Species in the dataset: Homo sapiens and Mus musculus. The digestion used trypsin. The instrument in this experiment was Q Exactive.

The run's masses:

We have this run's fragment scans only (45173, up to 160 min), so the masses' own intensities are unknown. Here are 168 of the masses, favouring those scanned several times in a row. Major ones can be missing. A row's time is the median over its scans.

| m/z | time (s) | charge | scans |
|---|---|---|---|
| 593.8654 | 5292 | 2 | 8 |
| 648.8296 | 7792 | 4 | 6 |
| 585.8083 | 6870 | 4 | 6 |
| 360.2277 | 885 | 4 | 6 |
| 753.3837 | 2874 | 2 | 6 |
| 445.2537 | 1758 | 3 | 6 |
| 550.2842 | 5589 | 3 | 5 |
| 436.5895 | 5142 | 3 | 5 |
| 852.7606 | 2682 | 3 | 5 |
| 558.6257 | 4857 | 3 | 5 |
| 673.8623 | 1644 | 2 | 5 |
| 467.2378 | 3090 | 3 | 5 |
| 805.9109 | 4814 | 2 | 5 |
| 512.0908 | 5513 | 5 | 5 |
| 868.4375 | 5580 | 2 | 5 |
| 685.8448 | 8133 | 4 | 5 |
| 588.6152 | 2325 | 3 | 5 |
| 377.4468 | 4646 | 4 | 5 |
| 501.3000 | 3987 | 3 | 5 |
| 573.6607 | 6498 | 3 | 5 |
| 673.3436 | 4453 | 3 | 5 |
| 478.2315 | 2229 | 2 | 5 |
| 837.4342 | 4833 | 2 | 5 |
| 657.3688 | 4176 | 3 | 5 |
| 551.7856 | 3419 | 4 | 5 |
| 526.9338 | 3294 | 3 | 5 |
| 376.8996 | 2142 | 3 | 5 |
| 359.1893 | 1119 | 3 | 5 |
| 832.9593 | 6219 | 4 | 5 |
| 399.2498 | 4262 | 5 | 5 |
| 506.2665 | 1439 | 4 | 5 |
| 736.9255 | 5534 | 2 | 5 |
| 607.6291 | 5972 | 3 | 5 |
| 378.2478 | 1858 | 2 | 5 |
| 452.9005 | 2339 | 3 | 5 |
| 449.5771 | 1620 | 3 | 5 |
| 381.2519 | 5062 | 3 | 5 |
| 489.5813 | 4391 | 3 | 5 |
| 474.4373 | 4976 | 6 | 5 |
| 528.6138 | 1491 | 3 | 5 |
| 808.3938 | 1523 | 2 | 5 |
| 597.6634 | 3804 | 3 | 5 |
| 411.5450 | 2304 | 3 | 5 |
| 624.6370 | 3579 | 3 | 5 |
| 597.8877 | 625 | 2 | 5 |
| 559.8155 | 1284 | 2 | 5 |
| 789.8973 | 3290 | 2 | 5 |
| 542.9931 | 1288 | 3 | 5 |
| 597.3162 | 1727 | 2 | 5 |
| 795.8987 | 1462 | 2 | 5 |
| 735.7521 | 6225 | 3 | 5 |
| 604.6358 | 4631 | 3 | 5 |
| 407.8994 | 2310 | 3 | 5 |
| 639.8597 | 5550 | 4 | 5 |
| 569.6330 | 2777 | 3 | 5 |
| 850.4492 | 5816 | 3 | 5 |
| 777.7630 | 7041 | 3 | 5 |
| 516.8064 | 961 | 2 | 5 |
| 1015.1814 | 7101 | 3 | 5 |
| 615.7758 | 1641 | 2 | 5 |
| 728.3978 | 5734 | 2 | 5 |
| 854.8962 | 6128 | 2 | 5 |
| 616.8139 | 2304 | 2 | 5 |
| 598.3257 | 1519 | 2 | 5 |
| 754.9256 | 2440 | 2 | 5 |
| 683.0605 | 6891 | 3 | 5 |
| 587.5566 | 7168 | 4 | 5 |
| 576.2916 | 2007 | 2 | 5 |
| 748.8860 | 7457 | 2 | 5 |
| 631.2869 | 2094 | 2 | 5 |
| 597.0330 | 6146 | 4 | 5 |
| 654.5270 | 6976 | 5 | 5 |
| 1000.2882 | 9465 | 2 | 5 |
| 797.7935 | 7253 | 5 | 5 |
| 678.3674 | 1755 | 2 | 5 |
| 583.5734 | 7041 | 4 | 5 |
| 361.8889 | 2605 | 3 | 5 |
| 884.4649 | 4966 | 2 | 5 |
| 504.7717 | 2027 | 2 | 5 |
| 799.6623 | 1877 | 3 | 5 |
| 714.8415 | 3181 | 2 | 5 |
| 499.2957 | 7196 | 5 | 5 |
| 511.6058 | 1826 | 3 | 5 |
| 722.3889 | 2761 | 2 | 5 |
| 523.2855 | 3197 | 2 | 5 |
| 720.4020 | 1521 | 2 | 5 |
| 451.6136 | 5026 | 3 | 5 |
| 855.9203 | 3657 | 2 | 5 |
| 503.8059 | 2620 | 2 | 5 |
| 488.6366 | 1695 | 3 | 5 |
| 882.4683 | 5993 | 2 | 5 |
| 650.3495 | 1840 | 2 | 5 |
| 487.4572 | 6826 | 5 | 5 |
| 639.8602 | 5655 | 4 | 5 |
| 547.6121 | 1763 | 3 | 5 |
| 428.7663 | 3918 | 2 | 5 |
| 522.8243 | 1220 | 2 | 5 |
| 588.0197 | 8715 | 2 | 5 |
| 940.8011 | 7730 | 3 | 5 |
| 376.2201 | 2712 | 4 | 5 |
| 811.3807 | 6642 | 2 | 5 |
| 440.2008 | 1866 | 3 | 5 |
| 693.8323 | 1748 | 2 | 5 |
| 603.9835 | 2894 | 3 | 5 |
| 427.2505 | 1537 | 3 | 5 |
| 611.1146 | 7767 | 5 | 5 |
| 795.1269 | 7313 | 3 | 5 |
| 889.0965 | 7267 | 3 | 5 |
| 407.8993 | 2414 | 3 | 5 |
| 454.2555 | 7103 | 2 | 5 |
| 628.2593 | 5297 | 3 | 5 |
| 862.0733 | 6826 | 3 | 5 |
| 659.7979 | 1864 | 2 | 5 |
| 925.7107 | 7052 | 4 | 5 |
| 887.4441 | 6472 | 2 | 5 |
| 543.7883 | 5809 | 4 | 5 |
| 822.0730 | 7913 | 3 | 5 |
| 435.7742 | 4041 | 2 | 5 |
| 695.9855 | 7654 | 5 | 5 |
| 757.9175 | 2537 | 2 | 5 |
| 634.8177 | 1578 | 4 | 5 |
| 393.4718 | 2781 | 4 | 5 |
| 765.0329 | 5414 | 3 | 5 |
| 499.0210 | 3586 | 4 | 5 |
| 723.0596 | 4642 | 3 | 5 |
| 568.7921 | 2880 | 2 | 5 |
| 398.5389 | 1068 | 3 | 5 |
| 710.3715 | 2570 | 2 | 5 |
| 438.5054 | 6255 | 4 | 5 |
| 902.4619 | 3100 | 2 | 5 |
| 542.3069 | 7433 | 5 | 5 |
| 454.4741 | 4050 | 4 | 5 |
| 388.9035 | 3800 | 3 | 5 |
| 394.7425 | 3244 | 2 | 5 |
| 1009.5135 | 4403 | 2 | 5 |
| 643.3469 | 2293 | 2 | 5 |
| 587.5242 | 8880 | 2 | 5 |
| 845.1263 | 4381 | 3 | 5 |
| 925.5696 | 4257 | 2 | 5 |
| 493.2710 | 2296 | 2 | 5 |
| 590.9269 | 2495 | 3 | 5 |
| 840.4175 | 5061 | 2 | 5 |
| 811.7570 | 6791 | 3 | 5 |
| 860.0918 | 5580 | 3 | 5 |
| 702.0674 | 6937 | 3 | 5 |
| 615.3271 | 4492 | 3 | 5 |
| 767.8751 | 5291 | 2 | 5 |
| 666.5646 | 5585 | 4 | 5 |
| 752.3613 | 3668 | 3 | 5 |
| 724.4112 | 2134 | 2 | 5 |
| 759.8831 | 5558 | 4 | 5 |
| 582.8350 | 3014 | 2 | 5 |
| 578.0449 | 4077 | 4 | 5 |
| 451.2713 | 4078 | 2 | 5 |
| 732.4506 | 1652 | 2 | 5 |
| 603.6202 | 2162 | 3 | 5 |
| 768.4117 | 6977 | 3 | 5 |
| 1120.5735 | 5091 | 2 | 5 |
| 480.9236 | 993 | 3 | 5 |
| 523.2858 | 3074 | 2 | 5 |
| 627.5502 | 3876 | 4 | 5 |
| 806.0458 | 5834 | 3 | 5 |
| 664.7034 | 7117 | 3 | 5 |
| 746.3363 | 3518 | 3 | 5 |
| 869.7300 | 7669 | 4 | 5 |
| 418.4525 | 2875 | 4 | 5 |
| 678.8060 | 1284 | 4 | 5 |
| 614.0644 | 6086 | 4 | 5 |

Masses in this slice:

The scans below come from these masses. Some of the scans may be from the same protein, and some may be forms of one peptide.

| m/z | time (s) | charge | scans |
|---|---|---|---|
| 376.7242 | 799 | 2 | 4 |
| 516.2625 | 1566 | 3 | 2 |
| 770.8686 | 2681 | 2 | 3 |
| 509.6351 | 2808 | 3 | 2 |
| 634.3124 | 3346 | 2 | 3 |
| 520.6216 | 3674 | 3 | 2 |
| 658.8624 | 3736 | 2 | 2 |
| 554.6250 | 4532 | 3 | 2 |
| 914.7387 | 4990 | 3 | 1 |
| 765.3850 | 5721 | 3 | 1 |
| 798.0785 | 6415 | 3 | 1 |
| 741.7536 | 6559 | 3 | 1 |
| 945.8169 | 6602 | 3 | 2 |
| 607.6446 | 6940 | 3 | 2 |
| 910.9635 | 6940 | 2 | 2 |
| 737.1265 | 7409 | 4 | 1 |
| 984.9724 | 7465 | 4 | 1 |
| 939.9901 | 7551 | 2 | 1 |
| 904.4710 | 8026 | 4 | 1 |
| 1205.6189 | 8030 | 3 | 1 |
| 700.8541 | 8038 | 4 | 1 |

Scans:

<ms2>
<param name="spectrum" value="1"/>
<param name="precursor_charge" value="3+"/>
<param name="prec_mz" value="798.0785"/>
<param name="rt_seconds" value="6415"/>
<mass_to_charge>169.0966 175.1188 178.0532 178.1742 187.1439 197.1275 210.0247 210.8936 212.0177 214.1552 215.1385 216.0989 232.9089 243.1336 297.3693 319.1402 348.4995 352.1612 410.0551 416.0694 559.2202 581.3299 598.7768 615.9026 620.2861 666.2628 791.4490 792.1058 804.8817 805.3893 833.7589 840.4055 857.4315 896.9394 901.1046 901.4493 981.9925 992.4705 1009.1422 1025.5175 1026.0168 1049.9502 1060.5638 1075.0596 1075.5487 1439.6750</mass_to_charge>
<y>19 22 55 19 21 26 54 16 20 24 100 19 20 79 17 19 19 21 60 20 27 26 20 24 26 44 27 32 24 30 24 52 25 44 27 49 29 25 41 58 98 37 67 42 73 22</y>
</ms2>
Fragment annotation: 319.1402 y2 +YH | 804.8817 y15^2 | 840.4055 y16^2 +A | 896.9394 y17^2 +L | 981.9925 y19^2 +GL | 1025.5175 y20^2 +S | 1075.0596 y21^2 +V | 243.1336 b2 +EI | 581.3299 b6-H2O | 215.1385 a2 | 805.3893 y15^2 iso1 | 1026.0168 y20^2 iso1
Proposed peptide: EIVSGLLAAVSSSKASNSKQDYH via the M+1 peak
Confidence: 90%
Source protein: Protein ITPRID2 (ITPRID2, P28290)

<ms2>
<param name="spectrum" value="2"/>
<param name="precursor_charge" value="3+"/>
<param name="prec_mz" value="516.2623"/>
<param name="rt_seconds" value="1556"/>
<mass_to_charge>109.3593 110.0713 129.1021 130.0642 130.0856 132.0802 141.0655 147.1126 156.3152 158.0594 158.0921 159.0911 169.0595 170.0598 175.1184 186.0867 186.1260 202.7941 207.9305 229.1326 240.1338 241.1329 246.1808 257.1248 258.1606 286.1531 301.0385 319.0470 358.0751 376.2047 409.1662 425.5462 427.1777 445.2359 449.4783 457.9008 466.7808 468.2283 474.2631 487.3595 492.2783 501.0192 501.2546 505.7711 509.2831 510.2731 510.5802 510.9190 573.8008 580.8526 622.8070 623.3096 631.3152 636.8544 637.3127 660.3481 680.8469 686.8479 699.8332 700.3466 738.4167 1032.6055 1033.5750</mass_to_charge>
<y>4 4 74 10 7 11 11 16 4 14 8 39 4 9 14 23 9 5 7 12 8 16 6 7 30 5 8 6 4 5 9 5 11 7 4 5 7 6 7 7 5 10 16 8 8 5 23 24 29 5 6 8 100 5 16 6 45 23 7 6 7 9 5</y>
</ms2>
Fragment annotation: 175.1184 y1 +R | 445.2359 y8^2 | 509.2831 y9^2 +K | 573.8008 y10^2 +E | 631.3152 y11^2 +D | 680.8469 y12^2 +V | 286.1531 b2 +WV | 158.0921 y1-NH3 | 229.1326 y2-NH3 | 622.8070 y11-NH3^2 | 258.1606 a2 | 510.5802 prec-NH3^3 | 159.0911 imm(W) | 510.9190 prec-NH3^3 iso1 | 623.3096 y11-NH3^2 iso1
Proposed peptide: WVDEKQRGNSTAR
Confidence: 98%
Source protein: E3 ubiquitin-protein ligase MARCHF5 (MARCHF5, Q9NX47)

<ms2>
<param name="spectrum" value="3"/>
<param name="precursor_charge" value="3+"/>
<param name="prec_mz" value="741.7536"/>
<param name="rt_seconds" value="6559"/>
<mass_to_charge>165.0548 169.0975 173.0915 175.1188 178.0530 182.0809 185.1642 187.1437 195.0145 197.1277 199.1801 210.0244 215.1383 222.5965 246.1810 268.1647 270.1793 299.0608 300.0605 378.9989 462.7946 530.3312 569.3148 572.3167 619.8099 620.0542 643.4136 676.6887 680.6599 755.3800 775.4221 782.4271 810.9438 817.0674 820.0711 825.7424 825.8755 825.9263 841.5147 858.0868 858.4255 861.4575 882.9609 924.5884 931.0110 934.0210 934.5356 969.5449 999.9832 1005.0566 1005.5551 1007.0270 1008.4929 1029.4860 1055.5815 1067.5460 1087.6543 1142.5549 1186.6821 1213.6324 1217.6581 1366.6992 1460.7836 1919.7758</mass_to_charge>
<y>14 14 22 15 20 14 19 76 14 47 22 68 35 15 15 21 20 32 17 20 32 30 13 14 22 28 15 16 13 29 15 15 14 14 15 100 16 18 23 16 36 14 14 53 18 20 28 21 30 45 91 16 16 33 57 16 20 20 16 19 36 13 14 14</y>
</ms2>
Fragment annotation: 246.1810 y2 +VK | 530.3312 y5 +GNL | 643.4136 y6 +I | 924.5884 y9 +PAL | 462.7946 y9^2 | 1087.6543 y10 +Y | 934.0210 y17^2 | 969.5449 y18^2 +A | 1005.0566 y19^2 +A | 1055.5815 y20^2 +T | 215.1383 b2 +IT | 1008.4929 b10 | 197.1277 b2-H2O | 268.1647 b3-H2O | 187.1437 a2 | 1005.5551 y19^2 iso1
Proposed peptide: ITAASQEHGLKYPALIGNLVK
Confidence: 99%
Source protein: Large ribosomal subunit protein bL20m (MRPL20, Q9BYC9)

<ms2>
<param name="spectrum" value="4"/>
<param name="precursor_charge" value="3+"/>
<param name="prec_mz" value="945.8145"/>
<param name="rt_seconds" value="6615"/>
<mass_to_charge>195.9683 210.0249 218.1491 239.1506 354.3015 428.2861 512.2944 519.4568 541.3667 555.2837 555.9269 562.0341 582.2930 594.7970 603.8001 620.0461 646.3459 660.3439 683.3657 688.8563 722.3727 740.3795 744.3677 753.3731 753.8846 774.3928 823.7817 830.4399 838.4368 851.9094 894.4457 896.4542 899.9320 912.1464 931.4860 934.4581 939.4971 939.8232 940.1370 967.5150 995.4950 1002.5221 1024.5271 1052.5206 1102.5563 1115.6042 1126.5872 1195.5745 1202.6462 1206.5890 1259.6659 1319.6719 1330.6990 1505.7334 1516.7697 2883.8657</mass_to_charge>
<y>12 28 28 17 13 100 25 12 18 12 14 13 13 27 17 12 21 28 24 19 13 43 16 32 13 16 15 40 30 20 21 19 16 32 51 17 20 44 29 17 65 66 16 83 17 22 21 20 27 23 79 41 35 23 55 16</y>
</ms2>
Fragment annotation: 218.1491 y2 +AK | 428.2861 y4 +PL | 541.3667 y5 +L | 830.4399 y7 +C[+57.0215]E | 931.4860 y8 +T | 1002.5221 y9 +A | 1115.6042 y10 +L | 1202.6462 y11 +S | 1259.6659 y12 +G | 1330.6990 y13 +A | 1516.7697 y15 +GE | 512.2944 b5 | 683.3657 b8 +GGG | 740.3795 b9 +G | 894.4457 b11 +PG | 995.4950 b12 +T | 1052.5206 b13 +G | 1206.5890 b15 +PG | 603.8001 b15^2 | 1319.6719 b16 +L | 660.3439 b16^2 | 688.8563 b17^2 +G | 1505.7334 b18 +E | 753.3731 b18^2 | 239.1506 b2-NH3 | 722.3727 b9-H2O | 594.7970 b15-H2O^2 | 744.3677 b18-H2O^2 | 851.9094 b21-H2O^2 | 1195.5745 b27-H2O^2 | 1024.5271 a13 | 939.8232 prec-H2O^3 | 940.1370 prec-NH3^3
Proposed peptide: VRGQAGGGGPGTGPGLGEAGSLATC[+57.0215]ELPLAK
Confidence: 99%
Source protein: Methionine-R-sulfoxide reductase B2, mitochondrial (MSRB2, Q9Y3D2)

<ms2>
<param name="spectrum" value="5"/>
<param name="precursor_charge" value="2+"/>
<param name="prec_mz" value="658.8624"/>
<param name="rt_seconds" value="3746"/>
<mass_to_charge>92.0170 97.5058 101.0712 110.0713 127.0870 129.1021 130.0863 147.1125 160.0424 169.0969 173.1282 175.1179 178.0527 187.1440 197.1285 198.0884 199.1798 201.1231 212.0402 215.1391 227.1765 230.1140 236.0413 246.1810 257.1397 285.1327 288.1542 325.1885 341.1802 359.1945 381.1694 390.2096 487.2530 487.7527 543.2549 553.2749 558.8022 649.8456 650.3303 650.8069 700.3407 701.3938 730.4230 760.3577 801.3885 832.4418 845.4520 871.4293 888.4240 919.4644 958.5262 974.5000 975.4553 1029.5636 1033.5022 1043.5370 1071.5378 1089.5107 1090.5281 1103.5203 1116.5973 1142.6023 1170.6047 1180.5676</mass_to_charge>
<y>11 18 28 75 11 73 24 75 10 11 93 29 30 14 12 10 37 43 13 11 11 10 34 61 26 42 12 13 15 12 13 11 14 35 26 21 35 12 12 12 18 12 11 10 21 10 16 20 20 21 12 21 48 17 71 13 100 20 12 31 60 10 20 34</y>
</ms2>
Fragment annotation: 147.1125 y1 +K | 246.1810 y2 +V | 730.4230 y7 | 845.4520 y8 +D | 958.5262 y9 +I | 1029.5636 y10 +A | 1116.5973 y11 +S | 558.8022 y11^2 | 201.1231 b2 +SL | 288.1542 b3 +S | 359.1945 b4 +A | 1071.5378 b11 | 1170.6047 b12 +V | 129.1021 y1-H2O | 130.0863 y1-NH3 | 341.1802 b4-H2O | 173.1282 a2
Proposed peptide: SLSAIDRAGAEVK
Confidence: 99%
Source protein: Apoptosis-inducing factor 1, mitochondrial (AIFM1, O95831)

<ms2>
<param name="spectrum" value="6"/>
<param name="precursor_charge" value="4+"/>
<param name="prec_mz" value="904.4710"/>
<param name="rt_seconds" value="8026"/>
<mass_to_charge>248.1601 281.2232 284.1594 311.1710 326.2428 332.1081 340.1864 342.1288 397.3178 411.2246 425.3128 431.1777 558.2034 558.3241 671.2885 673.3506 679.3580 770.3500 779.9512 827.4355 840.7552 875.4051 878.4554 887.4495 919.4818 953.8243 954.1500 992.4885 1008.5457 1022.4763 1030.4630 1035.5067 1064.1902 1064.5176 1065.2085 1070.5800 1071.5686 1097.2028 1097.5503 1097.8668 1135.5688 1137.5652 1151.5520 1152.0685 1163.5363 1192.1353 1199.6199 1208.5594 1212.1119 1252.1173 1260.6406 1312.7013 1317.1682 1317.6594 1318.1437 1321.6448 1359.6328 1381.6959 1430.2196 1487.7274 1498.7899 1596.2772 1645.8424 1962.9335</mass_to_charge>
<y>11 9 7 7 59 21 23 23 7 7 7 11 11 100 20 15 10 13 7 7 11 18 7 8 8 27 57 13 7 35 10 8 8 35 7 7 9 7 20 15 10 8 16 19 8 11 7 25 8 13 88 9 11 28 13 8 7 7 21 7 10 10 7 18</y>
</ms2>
Fragment annotation: 248.1601 y2 +TK | 558.3241 y5 +PNV | 673.3506 y6 +D | 875.4051 y8 +SD | 1022.4763 y9 +F | 1208.5594 y10 +W | 1321.6448 y11 +L | 1212.1119 y20^2 | 1260.6406 y21^2 +P | 840.7552 y21^3 | 1317.1682 y22^2 +L | 878.4554 y22^3 | 1381.6959 y23^2 +E | 1430.2196 y24^2 +P | 953.8243 y24^3 | 1487.7274 y25^2 +D | 1064.1902 y27^3 +SE | 1097.2028 y28^3 +V | 326.2428 b3 +VLI | 425.3128 b4 +V | 1252.1173 y21-NH3^2 | 397.3178 a4 | 311.1710 int(PNV) | 332.1081 int(SED) | 340.1864 int(PEL) | 342.1288 int(EDP) | 431.1777 int(VSED) | 1317.6594 y22^2 iso1
Proposed peptide: VLIVSEDPELPYMRPPLSKELWFSDDPNVTK
Confidence: 99%
Source protein: Apoptosis-inducing factor 1, mitochondrial (AIFM1, O95831)

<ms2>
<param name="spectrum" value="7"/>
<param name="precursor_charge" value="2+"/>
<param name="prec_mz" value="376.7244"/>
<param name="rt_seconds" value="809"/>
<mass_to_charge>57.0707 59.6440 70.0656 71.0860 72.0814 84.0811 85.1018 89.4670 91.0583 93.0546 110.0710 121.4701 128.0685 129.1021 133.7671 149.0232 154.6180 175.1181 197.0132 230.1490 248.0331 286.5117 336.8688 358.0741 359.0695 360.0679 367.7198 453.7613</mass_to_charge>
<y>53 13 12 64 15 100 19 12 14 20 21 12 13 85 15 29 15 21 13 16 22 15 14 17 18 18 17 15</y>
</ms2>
Fragment annotation: 175.1181 y1 +R | 367.7198 prec-H2O^2 | 70.0656 imm(P) | 84.0811 imm(K-NH3)
Proposed peptide: KPTPGPR
Confidence: 60%
Source protein: GPI alpha-1,2-mannosyltransferase 4 (Pigz, Q8BTP0, Mus musculus), if the peptide is right

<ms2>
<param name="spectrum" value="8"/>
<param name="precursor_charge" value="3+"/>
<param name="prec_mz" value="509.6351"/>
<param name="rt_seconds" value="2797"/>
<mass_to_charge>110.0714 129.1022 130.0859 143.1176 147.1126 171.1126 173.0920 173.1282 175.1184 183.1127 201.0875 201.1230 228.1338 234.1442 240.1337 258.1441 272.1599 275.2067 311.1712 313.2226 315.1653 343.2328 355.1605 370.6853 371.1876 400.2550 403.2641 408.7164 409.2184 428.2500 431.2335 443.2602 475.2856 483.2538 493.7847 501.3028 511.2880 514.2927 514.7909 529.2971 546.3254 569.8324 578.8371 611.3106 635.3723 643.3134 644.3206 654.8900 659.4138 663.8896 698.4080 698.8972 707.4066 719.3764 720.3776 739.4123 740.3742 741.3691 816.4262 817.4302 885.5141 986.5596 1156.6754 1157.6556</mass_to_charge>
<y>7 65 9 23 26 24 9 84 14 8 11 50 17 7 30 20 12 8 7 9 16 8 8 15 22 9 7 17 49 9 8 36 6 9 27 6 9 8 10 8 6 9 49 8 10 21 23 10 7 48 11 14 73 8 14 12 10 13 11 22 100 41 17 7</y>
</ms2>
Fragment annotation: 147.1126 y1 +K | 275.2067 y2 +K | 403.2641 y3 +Q | 659.4138 y5 +QK | 885.5141 y7 +PE | 443.2602 y7^2 | 986.5596 y8 +T | 493.7847 y8^2 | 1156.6754 y10 +GL | 578.8371 y10^2 | 635.3723 y11^2 +L | 663.8896 y12^2 +G | 707.4066 y13^2 +S | 201.1230 b2 +IS | 258.1441 b3 +G | 428.2500 b5 +LG | 129.1022 y1-H2O | 130.0859 y1-NH3 | 569.8324 y10-H2O^2 | 654.8900 y12-H2O^2 | 698.8972 y13-NH3^2 | 183.1127 b2-H2O | 240.1337 b3-H2O | 173.1282 a2 | 400.2550 a5 | 143.1176 int(GL-CO) | 171.1126 int(GL) | 228.1338 int(GLG) | 272.1599 int(GLT) | 315.1653 int(SGLG) | 355.1605 int(PEQ) | 483.2538 int(PEQK) | 611.3106 int(PEQKQ) | 739.4123 int(PEQKQK)
Proposed peptide: ISGLGLTPEQKQKK
Confidence: 99%
Source protein: Apoptosis-inducing factor 1, mitochondrial (AIFM1, O95831)

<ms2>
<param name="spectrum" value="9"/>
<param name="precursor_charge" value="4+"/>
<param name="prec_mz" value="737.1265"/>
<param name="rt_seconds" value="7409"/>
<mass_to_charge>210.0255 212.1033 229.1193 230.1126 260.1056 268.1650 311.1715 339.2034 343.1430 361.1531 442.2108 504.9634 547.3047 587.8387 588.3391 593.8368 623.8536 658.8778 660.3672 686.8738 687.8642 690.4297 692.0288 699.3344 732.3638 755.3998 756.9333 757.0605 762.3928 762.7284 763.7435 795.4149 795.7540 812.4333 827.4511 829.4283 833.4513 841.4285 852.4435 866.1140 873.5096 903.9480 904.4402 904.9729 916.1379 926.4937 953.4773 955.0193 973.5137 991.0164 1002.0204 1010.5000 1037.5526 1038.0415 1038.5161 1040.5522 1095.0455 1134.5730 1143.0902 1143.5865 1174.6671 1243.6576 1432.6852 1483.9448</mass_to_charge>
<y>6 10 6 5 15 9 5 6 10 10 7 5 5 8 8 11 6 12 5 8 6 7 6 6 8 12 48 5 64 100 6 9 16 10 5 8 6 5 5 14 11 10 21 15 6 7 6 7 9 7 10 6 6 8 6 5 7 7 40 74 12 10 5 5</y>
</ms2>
Fragment annotation: -
Proposed peptide: unidentified

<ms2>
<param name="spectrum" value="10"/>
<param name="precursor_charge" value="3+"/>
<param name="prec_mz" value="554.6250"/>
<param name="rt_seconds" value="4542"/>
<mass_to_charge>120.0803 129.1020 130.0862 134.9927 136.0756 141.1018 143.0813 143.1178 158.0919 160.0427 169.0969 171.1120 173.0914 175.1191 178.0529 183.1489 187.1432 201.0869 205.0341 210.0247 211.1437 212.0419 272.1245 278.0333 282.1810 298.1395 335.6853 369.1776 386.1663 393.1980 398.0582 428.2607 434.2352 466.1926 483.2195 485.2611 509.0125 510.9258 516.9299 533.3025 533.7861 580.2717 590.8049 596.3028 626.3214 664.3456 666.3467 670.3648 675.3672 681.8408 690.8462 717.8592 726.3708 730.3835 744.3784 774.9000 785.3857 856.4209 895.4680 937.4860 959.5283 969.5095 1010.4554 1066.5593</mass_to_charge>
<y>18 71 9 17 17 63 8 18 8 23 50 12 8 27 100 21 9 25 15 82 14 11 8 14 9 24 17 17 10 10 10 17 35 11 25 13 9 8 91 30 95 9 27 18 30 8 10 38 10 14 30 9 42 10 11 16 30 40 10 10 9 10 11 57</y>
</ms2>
Fragment annotation: 175.1191 y1 +R | 434.2352 y4 +SAT | 533.3025 y5 +V | 670.3648 y6 +H | 335.6853 y6^2 | 785.3857 y7 +D | 393.1980 y7^2 | 856.4209 y8 +A | 969.5095 y9 +L | 485.2611 y9^2 | 1066.5593 y10 +P | 533.7861 y10^2 | 590.8049 y11^2 +N | 626.3214 y12^2 +A | 690.8462 y13^2 +E | 726.3708 y14^2 +A | 774.9000 y15^2 +P | 516.9299 y15^3 | 211.1437 b2 +IP | 282.1810 b3 +A | 596.3028 b6 +EAN | 744.3784 b15^2 | 158.0919 y1-NH3 | 681.8408 y13-H2O^2 | 717.8592 y14-NH3^2 | 183.1489 a2 | 141.1018 int(PA-CO) | 169.0969 int(PA) | 173.0914 int(AT) | 201.0869 int(AE) | 272.1245 int(AEA) | 298.1395 int(PAE) | 369.1776 int(PAEA) | 386.1663 int(AEAN) | 483.2195 int(PAEAN) | 580.2717 int(PAEANP)
Proposed peptide: IPAEANPLADHVSATR
Confidence: 99%
Source protein: E3 ubiquitin-protein ligase MARCHF5 (MARCHF5, Q9NX47)

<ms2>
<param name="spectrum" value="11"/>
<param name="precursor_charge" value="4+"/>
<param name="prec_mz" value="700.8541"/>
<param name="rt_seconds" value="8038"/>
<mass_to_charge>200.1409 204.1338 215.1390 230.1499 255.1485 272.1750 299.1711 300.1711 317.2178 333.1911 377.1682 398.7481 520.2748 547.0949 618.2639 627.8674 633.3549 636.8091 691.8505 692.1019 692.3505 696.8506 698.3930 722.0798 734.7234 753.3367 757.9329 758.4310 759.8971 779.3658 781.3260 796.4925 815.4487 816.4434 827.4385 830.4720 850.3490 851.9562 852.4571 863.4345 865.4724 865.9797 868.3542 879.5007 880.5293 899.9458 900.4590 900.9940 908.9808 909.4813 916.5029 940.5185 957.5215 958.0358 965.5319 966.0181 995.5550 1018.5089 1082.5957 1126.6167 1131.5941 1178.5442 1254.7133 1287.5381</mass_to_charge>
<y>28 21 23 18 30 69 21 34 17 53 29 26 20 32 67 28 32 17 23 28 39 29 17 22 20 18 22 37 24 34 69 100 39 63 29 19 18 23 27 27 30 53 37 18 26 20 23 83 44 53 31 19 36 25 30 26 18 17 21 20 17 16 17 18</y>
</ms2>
Fragment annotation: 520.2748 y5 | 633.3549 y6 +L | 827.4385 y8 +GH | 940.5185 y9 +I | 1126.6167 y11 +SV | 1254.7133 y12 +K | 627.8674 y12^2 | 757.9329 y14^2 +FI | 815.4487 y15^2 +D | 865.9797 y16^2 +T | 916.5029 y17^2 +T | 900.4590 y25^3 | 618.2639 b6 | 781.3260 b7 +Y | 868.3542 b8 +S | 958.0358 y18-H2O^2 | 850.3490 b8-H2O | 753.3367 a7 | 758.4310 y14^2 iso1
Proposed peptide: TRDMGGYSTTTDFIKSVIGHLQTKGS
Confidence: 99%
Source protein: Isocitrate dehydrogenase [NAD] subunit beta, mitochondrial (IDH3B, O43837)

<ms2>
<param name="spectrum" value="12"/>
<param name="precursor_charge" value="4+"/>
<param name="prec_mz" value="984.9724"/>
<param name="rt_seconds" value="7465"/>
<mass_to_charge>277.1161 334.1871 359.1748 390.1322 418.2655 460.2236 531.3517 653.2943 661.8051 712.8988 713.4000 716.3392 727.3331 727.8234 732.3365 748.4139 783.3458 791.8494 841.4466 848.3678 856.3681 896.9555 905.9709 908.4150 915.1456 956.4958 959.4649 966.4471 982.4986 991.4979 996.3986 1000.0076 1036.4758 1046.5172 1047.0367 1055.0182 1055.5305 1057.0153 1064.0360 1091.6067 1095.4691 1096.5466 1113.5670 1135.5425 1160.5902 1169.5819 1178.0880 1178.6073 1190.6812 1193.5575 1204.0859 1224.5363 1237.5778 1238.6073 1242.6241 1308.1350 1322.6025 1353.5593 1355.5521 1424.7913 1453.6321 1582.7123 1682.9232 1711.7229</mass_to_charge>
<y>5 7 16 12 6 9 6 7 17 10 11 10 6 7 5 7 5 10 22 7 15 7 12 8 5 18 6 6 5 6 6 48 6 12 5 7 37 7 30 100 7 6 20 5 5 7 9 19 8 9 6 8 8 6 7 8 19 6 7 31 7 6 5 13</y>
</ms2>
Fragment annotation: 418.2655 y4 | 531.3517 y5 +L | 1091.6067 y10 | 1190.6812 y11 +V | 1424.7913 y13 +PH | 712.8988 y13^2 | 748.4139 y14^2 +A | 841.4466 y16^2 +GE | 905.9709 y17^2 +E | 956.4958 y18^2 +T | 1000.0076 y19^2 +S | 1064.0360 y20^2 +Q | 1113.5670 y21^2 +V | 1178.0880 y22^2 +E | 1242.6241 y23^2 +E | 1308.1350 y24^2 +M | 359.1748 b3 +NIM | 460.2236 b4 +T | 716.3392 b6 +QQ | 959.4649 b8 +KD | 1193.5575 b10 +SF | 1322.6025 b11 +E | 661.8051 b11^2 | 1453.6321 b12 +M | 727.3331 b12^2 | 791.8494 b13^2 +E | 1711.7229 b14 +E | 856.3681 b14^2 | 896.9555 y17-H2O^2 | 991.4979 y19-NH3^2 | 1055.0182 y20-H2O^2 | 1055.5305 y20-NH3^2 | 1169.5819 y22-NH3^2 | 653.2943 b11-NH3^2 | 783.3458 b13-NH3^2 | 277.1161 int(FE) | 334.1871 int(PHV) | 390.1322 int(EME) | 713.4000 y13^2 iso1
Proposed peptide: NIMTQQKDSFEMEEVQSTEGEAPHVPATYQLGLTK
Confidence: 99%
Source protein: Protein ITPRID2 (ITPRID2, P28290)

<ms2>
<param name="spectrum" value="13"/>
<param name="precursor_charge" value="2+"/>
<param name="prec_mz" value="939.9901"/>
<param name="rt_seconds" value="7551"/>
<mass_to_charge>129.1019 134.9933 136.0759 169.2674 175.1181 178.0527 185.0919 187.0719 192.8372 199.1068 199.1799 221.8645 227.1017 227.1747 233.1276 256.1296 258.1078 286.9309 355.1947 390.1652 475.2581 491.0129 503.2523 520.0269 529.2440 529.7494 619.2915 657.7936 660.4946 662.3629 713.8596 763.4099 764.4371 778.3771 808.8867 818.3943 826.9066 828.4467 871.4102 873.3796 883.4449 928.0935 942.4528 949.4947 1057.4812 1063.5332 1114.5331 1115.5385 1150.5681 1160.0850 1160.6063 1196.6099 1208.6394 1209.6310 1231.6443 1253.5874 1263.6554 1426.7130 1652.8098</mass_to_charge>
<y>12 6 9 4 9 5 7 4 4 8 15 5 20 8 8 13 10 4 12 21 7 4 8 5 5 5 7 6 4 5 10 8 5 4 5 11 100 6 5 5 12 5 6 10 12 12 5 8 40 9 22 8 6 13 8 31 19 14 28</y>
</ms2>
Fragment annotation: 175.1181 y1 +R | 662.3629 y5 | 763.4099 y6 +T | 949.4947 y7 +W | 1063.5332 y8 +N | 1150.5681 y9 +S | 1263.6554 y10 +L | 1426.7130 y11 +Y | 713.8596 y11^2 | 778.3771 y12^2 +E | 1652.8098 y13 +P | 826.9066 y13^2 | 883.4449 y14^2 +L | 227.1747 b2 +IL | 818.3943 y13-NH3^2 | 199.1799 a2 | 199.1068 int(PE-CO) | 227.1017 int(PE) | 390.1652 int(PEY) | 503.2523 int(LPEY) | 136.0759 imm(Y)
Proposed peptide: ILPEYLSNWTMEKVR
Confidence: 99%
Source protein: Apoptosis-inducing factor 1, mitochondrial (AIFM1, O95831)

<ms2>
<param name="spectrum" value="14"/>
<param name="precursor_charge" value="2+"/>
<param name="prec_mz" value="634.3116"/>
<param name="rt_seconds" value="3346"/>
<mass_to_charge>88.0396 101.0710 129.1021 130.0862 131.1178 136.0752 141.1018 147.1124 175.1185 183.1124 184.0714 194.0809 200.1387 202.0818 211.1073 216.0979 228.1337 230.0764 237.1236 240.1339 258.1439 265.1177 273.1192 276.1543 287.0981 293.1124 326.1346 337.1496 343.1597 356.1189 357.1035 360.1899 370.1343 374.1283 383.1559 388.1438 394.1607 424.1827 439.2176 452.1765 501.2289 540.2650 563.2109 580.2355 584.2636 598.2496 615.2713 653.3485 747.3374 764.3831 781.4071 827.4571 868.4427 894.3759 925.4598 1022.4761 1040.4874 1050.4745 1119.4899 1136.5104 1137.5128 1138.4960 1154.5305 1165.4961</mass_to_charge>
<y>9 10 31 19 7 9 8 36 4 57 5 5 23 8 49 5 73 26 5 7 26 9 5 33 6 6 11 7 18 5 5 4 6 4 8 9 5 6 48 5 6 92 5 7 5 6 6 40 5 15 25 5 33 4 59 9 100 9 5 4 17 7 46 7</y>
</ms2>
Fragment annotation: 147.1124 y1 +K | 276.1543 y2 +E | 439.2176 y3 +Y | 540.2650 y4 +T | 653.3485 y5 +I | 781.4071 y6 +Q | 868.4427 y7 +S | 925.4598 y8 +G | 1040.4874 y9 +D | 1154.5305 y10 +N | 228.1337 b2 +LN | 343.1597 b3 +D | 615.2713 b6 +GSQ | 129.1021 y1-H2O | 130.0862 y1-NH3 | 258.1439 y2-H2O | 764.3831 y6-NH3 | 1022.4761 y9-H2O | 1136.5104 y10-H2O | 1137.5128 y10-NH3 | 211.1073 b2-NH3 | 326.1346 b3-NH3 | 383.1559 b4-NH3 | 598.2496 b6-NH3 | 200.1387 a2 | 202.0818 int(ND-CO) | 216.0979 int(SQ) | 230.0764 int(ND) | 237.1236 int(TY-CO) | 265.1177 int(TY) | 273.1192 int(GSQ) | 287.0981 int(NDG) | 293.1124 int(YE) | 374.1283 int(NDGS) | 388.1438 int(DGSQ) | 394.1607 int(TYE) | 88.0396 imm(D) | 101.0710 imm(Q) | 136.0752 imm(Y)
Proposed peptide: LNDGSQITYEK
Confidence: 99%
Source protein: Apoptosis-inducing factor 1, mitochondrial (AIFM1, O95831)

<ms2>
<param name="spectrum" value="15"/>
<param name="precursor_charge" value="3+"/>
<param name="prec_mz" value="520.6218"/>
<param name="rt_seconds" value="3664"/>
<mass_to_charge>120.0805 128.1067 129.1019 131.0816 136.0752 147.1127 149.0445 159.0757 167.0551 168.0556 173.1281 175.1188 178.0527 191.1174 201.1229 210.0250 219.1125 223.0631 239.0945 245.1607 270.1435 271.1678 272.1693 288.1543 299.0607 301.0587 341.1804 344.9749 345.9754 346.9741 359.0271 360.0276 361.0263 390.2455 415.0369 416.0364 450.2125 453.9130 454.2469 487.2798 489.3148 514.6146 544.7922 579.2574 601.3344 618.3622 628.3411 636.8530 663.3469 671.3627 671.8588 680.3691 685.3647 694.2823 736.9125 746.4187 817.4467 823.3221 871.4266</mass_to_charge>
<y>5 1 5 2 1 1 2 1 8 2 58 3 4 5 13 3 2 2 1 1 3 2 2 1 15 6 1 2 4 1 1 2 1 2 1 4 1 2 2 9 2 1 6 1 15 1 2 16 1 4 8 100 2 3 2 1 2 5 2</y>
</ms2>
Compared with scan 5, this peptide measures about 243.13 Da heavier. The peaks in common include that scan's b2 and b3. Shifted by that mass, divided by the ion's charge: scan 5's y1 to 390.2455 (y3 here), y2 to 489.3148 (y4 here), y11^2 to 680.3691 (y13^2 here).
Fragment annotation: 175.1188 y1 +R | 390.2455 y3 +KS | 489.3148 y4 +V | 245.1607 y4^2 | 618.3622 y5 +E | 746.4187 y7 +GA | 817.4467 y8 +A | 487.2798 y9^2 +R | 544.7922 y10^2 +D | 601.3344 y11^2 +I | 636.8530 y12^2 +A | 680.3691 y13^2 +S | 453.9130 y13^3 | 736.9125 y14^2 +L | 201.1229 b2 +SL | 288.1543 b3 +S | 628.3411 y12-NH3^2 | 671.3627 y13-H2O^2 | 671.8588 y13-NH3^2 | 270.1435 b3-H2O | 341.1804 b4-H2O | 173.1281 a2 | 514.6146 prec-H2O^3 | 131.0816 int(SA-CO) | 159.0757 int(SA) | 454.2469 y13^3 iso1
Proposed peptide: SLSAIDRAGAEVKSR
Confidence: 99%
Source protein: Apoptosis-inducing factor 1, mitochondrial (AIFM1, O95831)
Apparently also in the isolation window: AFEDEMSGR, 2+, precursor 521.22. Ions: 219.1125 b2 | 450.2125 y4 | 579.2574 y5 | 694.2823 y6 | 823.3221 y7

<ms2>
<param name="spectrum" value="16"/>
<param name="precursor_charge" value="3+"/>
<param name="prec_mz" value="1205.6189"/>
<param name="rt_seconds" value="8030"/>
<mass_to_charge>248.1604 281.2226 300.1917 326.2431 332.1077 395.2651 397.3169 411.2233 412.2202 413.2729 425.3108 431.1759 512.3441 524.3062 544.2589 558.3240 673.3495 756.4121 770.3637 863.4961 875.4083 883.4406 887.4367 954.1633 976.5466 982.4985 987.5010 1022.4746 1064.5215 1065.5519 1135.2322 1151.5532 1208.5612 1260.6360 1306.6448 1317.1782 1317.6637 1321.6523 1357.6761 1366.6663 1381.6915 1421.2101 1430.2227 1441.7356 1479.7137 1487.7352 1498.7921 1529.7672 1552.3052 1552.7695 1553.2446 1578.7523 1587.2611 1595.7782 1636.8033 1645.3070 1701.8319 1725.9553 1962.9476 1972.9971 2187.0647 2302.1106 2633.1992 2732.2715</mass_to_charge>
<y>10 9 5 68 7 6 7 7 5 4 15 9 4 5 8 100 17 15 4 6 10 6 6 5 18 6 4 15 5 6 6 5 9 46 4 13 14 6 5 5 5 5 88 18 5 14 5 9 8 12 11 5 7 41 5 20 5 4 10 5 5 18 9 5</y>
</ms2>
Same neutral mass as scan 6, at another charge and at about the same time. The peaks in common include that scan's y9, y10, y11, y21^2, y22^2, y23^2, y24^2 and y25^2.
Fragment annotation: 248.1604 y2 +TK | 558.3240 y5 +PNV | 673.3495 y6 +D | 875.4083 y8 +SD | 1022.4746 y9 +F | 1208.5612 y10 +W | 1321.6523 y11 +L | 1972.9971 y17 | 1260.6360 y21^2 | 1317.1782 y22^2 +L | 1381.6915 y23^2 +E | 1430.2227 y24^2 +P | 1487.7352 y25^2 +D | 1595.7782 y27^2 +SE | 1645.3070 y28^2 +V | 1701.8319 y29^2 +I | 326.2431 b3 +VLI | 425.3108 b4 +V | 512.3441 b5 +S | 756.4121 b7 +ED | 982.4985 b9 +PE | 770.3637 y7-H2O | 1421.2101 y24-H2O^2 | 1587.2611 y27-NH3^2 | 1636.8033 y28-NH3^2 | 397.3169 a4 | 300.1917 int(IVS) | 332.1077 int(SED) | 412.2202 int(PNVT) | 413.2729 int(LIVS) | 431.1759 int(VSED)
Proposed peptide: VLIVSEDPELPYMRPPLSKELWFSDDPNVTK
Confidence: 99%
Source protein: Apoptosis-inducing factor 1, mitochondrial (AIFM1, O95831)

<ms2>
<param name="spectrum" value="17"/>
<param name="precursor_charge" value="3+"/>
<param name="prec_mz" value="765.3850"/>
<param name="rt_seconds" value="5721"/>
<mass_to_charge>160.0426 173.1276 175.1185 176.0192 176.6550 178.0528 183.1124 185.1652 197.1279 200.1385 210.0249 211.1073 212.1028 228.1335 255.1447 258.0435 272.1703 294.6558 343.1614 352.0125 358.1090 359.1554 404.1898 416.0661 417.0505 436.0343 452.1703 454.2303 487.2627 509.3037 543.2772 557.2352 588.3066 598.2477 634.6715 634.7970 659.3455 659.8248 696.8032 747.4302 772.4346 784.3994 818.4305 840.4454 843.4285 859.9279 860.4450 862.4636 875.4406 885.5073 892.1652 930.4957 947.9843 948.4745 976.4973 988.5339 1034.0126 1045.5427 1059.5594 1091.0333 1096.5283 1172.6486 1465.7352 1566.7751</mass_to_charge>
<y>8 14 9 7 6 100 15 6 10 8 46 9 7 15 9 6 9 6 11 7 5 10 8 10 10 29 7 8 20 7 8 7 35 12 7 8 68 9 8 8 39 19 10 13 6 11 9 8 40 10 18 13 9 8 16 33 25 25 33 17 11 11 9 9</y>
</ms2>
Relative to scan 14, the neutral mass is about 1026.52 Da heavier. The peaks in common include that scan's b2 and b3. Moved by the same mass: that scan's y3 to 1465.7352 (y13 here), y4 to 1566.7751 (y14 here).
Fragment annotation: 175.1185 y1 +R | 272.1703 y2 +P | 487.2627 y5 +GGT | 588.3066 y6 +T | 294.6558 y6^2 | 659.3455 y7 +A | 772.4346 y8 +I | 885.5073 y9 +L | 1045.5427 y10 +C[+57.0215] | 1465.7352 y13 +YEK | 1566.7751 y14 +T | 840.4454 y15^2 +I | 947.9843 y17^2 +SQ | 976.4973 y18^2 +G | 1034.0126 y19^2 +D | 1091.0333 y20^2 +N | 228.1335 b2 +LN | 343.1614 b3 +D | 255.1447 y2-NH3 | 211.1073 b2-NH3 | 598.2477 b6-NH3 | 696.8032 b12-NH3^2 | 200.1385 a2
Proposed peptide: LNDGSQITYEKC[+57.0215]LIATGGTPR
Confidence: 99%
Source protein: Apoptosis-inducing factor 1, mitochondrial (AIFM1, O95831)
Apparently also in the isolation window: ASAELALGENSEVLK, 2+, precursor 765.90. Ions: 359.1554 b4 | 543.2772 b6 | 875.4406 y8 | 988.5339 y9 | 1059.5594 y10 | 1172.6486 y11

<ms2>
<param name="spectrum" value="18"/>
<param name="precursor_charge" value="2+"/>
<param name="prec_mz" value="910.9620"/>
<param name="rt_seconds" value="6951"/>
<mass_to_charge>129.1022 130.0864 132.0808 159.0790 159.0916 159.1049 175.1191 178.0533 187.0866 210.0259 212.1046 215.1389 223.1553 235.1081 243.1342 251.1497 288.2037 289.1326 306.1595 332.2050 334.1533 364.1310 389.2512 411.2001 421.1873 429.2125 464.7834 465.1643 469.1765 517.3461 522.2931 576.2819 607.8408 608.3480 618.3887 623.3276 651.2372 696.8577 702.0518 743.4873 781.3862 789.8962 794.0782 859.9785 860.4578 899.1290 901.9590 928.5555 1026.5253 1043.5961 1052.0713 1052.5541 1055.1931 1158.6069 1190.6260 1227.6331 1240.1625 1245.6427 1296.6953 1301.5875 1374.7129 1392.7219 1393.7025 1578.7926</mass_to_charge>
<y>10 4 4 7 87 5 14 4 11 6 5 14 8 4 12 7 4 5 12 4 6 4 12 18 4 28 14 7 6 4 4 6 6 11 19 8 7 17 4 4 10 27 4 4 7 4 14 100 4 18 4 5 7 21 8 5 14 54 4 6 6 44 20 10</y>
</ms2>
Fragment annotation: 175.1191 y1 +R | 288.2037 y2 +L | 389.2512 y3 +T | 517.3461 y4 +K | 618.3887 y5 +T | 928.5555 y8 +PNV | 464.7834 y8^2 | 1043.5961 y9 +D | 522.2931 y9^2 | 1158.6069 y10 +D | 1245.6427 y11 +S | 623.3276 y11^2 | 1392.7219 y12 +F | 696.8577 y12^2 | 1578.7926 y13 +W | 789.8962 y13^2 | 243.1342 b2 +EL | 429.2125 b3 +W | 576.2819 b4 +F | 1227.6331 y11-H2O | 1374.7129 y12-H2O | 781.3862 y13-NH3^2 | 411.2001 b3-H2O | 215.1389 a2 | 901.9590 prec-H2O^2 | 212.1046 int(PN) | 235.1081 int(FS) | 306.1595 int(WF-CO) | 334.1533 int(WF) | 421.1873 int(WFS) | 465.1643 int(FSDD) | 159.0916 imm(W)
Proposed peptide: ELWFSDDPNVTKTLR
Confidence: 99%
Source protein: Apoptosis-inducing factor 1, mitochondrial (AIFM1, O95831)

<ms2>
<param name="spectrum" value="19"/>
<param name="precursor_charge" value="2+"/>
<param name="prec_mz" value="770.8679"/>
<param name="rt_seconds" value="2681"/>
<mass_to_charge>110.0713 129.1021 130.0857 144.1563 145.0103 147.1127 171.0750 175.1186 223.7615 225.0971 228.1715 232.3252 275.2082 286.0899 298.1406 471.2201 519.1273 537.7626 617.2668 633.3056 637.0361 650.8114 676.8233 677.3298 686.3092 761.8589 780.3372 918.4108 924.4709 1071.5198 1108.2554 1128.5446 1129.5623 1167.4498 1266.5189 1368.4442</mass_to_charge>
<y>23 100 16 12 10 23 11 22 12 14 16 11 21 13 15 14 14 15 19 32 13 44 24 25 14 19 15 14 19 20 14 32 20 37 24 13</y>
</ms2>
Fragment annotation: 147.1127 y1 +K | 275.2082 y2 +K | 924.4709 y7 | 1071.5198 y8 +F | 1128.5446 y9 +G | 633.3056 y10^2 +H | 676.8233 y11^2 +S | 617.2668 b6 | 780.3372 b7 +Y | 1167.4498 b10 +EEE | 1266.5189 b11 +V | 129.1021 y1-H2O | 130.0857 y1-NH3 | 171.0750 b2-H2O | 761.8589 prec-H2O^2 | 225.0971 int(SH) | 228.1715 int(VK) | 110.0713 imm(H) | 677.3298 y11^2 iso1
Proposed peptide: STSHGFYEEEVKK
Confidence: 99%
Source protein: Ethylmalonyl-CoA decarboxylase (ECHDC1, Q9NTX5)

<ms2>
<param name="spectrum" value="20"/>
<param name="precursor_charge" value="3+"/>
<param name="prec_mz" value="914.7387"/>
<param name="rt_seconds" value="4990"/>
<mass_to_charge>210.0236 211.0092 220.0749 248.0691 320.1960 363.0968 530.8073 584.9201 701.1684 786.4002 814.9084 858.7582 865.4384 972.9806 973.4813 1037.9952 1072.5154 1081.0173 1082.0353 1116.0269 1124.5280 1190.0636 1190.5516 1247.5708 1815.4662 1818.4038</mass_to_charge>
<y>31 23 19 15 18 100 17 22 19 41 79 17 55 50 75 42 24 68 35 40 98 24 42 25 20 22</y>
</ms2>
Fragment annotation: 786.4002 y14^2 | 814.9084 y15^2 +G | 865.4384 y16^2 +T | 972.9806 y18^2 +NT | 1081.0173 y20^2 +SE | 1124.5280 y21^2 +S | 1190.0636 y22^2 +M | 1247.5708 y23^2 +D | 248.0691 b2 +C[+57.0215]S | 363.0968 b3 +D | 1072.5154 y20-NH3^2 | 1116.0269 y21-NH3^2 | 220.0749 a2 | 973.4813 y18^2 iso1
Proposed peptide: C[+57.0215]SDMSSENTTGPPSSMDRVNTALQR via the M+1 peak
Confidence: 90%
Source protein: Protein ITPRID2 (ITPRID2, P28290)

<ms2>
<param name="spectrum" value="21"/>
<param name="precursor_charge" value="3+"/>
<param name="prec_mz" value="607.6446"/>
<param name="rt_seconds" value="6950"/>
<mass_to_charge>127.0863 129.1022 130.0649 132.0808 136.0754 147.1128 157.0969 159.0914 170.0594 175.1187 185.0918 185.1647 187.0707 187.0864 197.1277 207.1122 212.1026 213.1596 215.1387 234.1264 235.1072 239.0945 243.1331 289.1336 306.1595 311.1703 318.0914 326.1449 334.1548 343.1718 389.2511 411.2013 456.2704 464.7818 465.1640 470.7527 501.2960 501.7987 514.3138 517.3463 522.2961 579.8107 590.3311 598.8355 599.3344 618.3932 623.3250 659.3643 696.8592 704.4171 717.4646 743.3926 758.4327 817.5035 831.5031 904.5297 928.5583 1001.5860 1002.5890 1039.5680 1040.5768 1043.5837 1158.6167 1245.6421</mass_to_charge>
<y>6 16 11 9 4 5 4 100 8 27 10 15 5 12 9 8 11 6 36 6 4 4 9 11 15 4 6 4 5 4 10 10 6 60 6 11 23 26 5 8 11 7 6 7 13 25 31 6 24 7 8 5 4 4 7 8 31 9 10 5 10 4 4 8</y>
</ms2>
The same neutral mass as scan 18, at another charge and at about the same time. The peaks in common include scan 18's y8, y8^2, y9, y9^2, y10, y11, y11^2 and y12^2.
Fragment annotation: 175.1187 y1 +R | 389.2511 y3 +TL | 517.3463 y4 +K | 618.3932 y5 +T | 717.4646 y6 +V | 831.5031 y7 +N | 928.5583 y8 +P | 464.7818 y8^2 | 1043.5837 y9 +D | 522.2961 y9^2 | 1158.6167 y10 +D | 579.8107 y10^2 | 1245.6421 y11 +S | 623.3250 y11^2 | 696.8592 y12^2 +F | 243.1331 b2 +EL | 456.2704 y8-NH3^2 | 411.2013 b3-H2O | 215.1387 a2 | 207.1122 int(FS-CO) | 212.1026 int(PN) | 235.1072 int(FS) | 306.1595 int(WF-CO) | 311.1703 int(PNV) | 318.0914 int(SDD) | 334.1548 int(WF) | 465.1640 int(FSDD) | 159.0914 imm(W)
Proposed peptide: ELWFSDDPNVTKTLR
Confidence: 99%
Source protein: Apoptosis-inducing factor 1, mitochondrial (AIFM1, O95831)

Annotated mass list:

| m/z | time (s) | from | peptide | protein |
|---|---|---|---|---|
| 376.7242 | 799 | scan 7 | KPTPGPR (uncertain) | Pigz, if the peptide is right |
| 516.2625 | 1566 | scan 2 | WVDEKQRGNSTAR | MARCHF5 |
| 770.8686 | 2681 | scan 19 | STSHGFYEEEVKK | ECHDC1 |
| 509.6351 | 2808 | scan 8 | ISGLGLTPEQKQKK | AIFM1 |
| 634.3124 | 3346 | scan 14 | LNDGSQITYEK | AIFM1 |
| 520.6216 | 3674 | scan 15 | SLSAIDRAGAEVKSR | AIFM1 |
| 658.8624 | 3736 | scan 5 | SLSAIDRAGAEVK | AIFM1 |
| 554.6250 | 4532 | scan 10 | IPAEANPLADHVSATR | MARCHF5 |
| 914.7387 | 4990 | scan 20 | C[+57.0215]SDMSSENTTGPPSSMDRVNTALQR via the M+1 peak | ITPRID2 |
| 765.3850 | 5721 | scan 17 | LNDGSQITYEKC[+57.0215]LIATGGTPR | AIFM1 |
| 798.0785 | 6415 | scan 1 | EIVSGLLAAVSSSKASNSKQDYH via the M+1 peak | ITPRID2 |
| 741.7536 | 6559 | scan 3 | ITAASQEHGLKYPALIGNLVK | MRPL20 |
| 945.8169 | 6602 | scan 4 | VRGQAGGGGPGTGPGLGEAGSLATC[+57.0215]ELPLAK | MSRB2 |
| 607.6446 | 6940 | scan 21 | ELWFSDDPNVTKTLR | AIFM1 |
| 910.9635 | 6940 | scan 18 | ELWFSDDPNVTKTLR | AIFM1 |
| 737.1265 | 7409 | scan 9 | unknown | - |
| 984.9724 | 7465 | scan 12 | NIMTQQKDSFEMEEVQSTEGEAPHVPATYQLGLTK | ITPRID2 |
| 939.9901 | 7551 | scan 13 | ILPEYLSNWTMEKVR | AIFM1 |
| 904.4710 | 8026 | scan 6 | VLIVSEDPELPYMRPPLSKELWFSDDPNVTK | AIFM1 |
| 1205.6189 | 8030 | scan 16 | VLIVSEDPELPYMRPPLSKELWFSDDPNVTK | AIFM1 |
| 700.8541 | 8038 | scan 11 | TRDMGGYSTTTDFIKSVIGHLQTKGS | IDH3B |

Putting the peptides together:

- Scans 1, 12 and 20: 3 peptides of Protein ITPRID2 (ITPRID2, P28290). These scans cover residues 458-492, 673-697 and 1237-1259 of its 1259 residues.
- Scans 2 and 10: 2 peptides of E3 ubiquitin-protein ligase MARCHF5 (MARCHF5, Q9NX47). These scans cover residues 50-62 and 193-208 of its 278 residues.
- Scans 5, 6, 8, 13, 14, 15, 16, 17, 18 and 21: 8 peptides of Apoptosis-inducing factor 1, mitochondrial (AIFM1, O95831). These scans cover residues 99-112, 159-192, 245-280 and 343-357 of its 613 residues.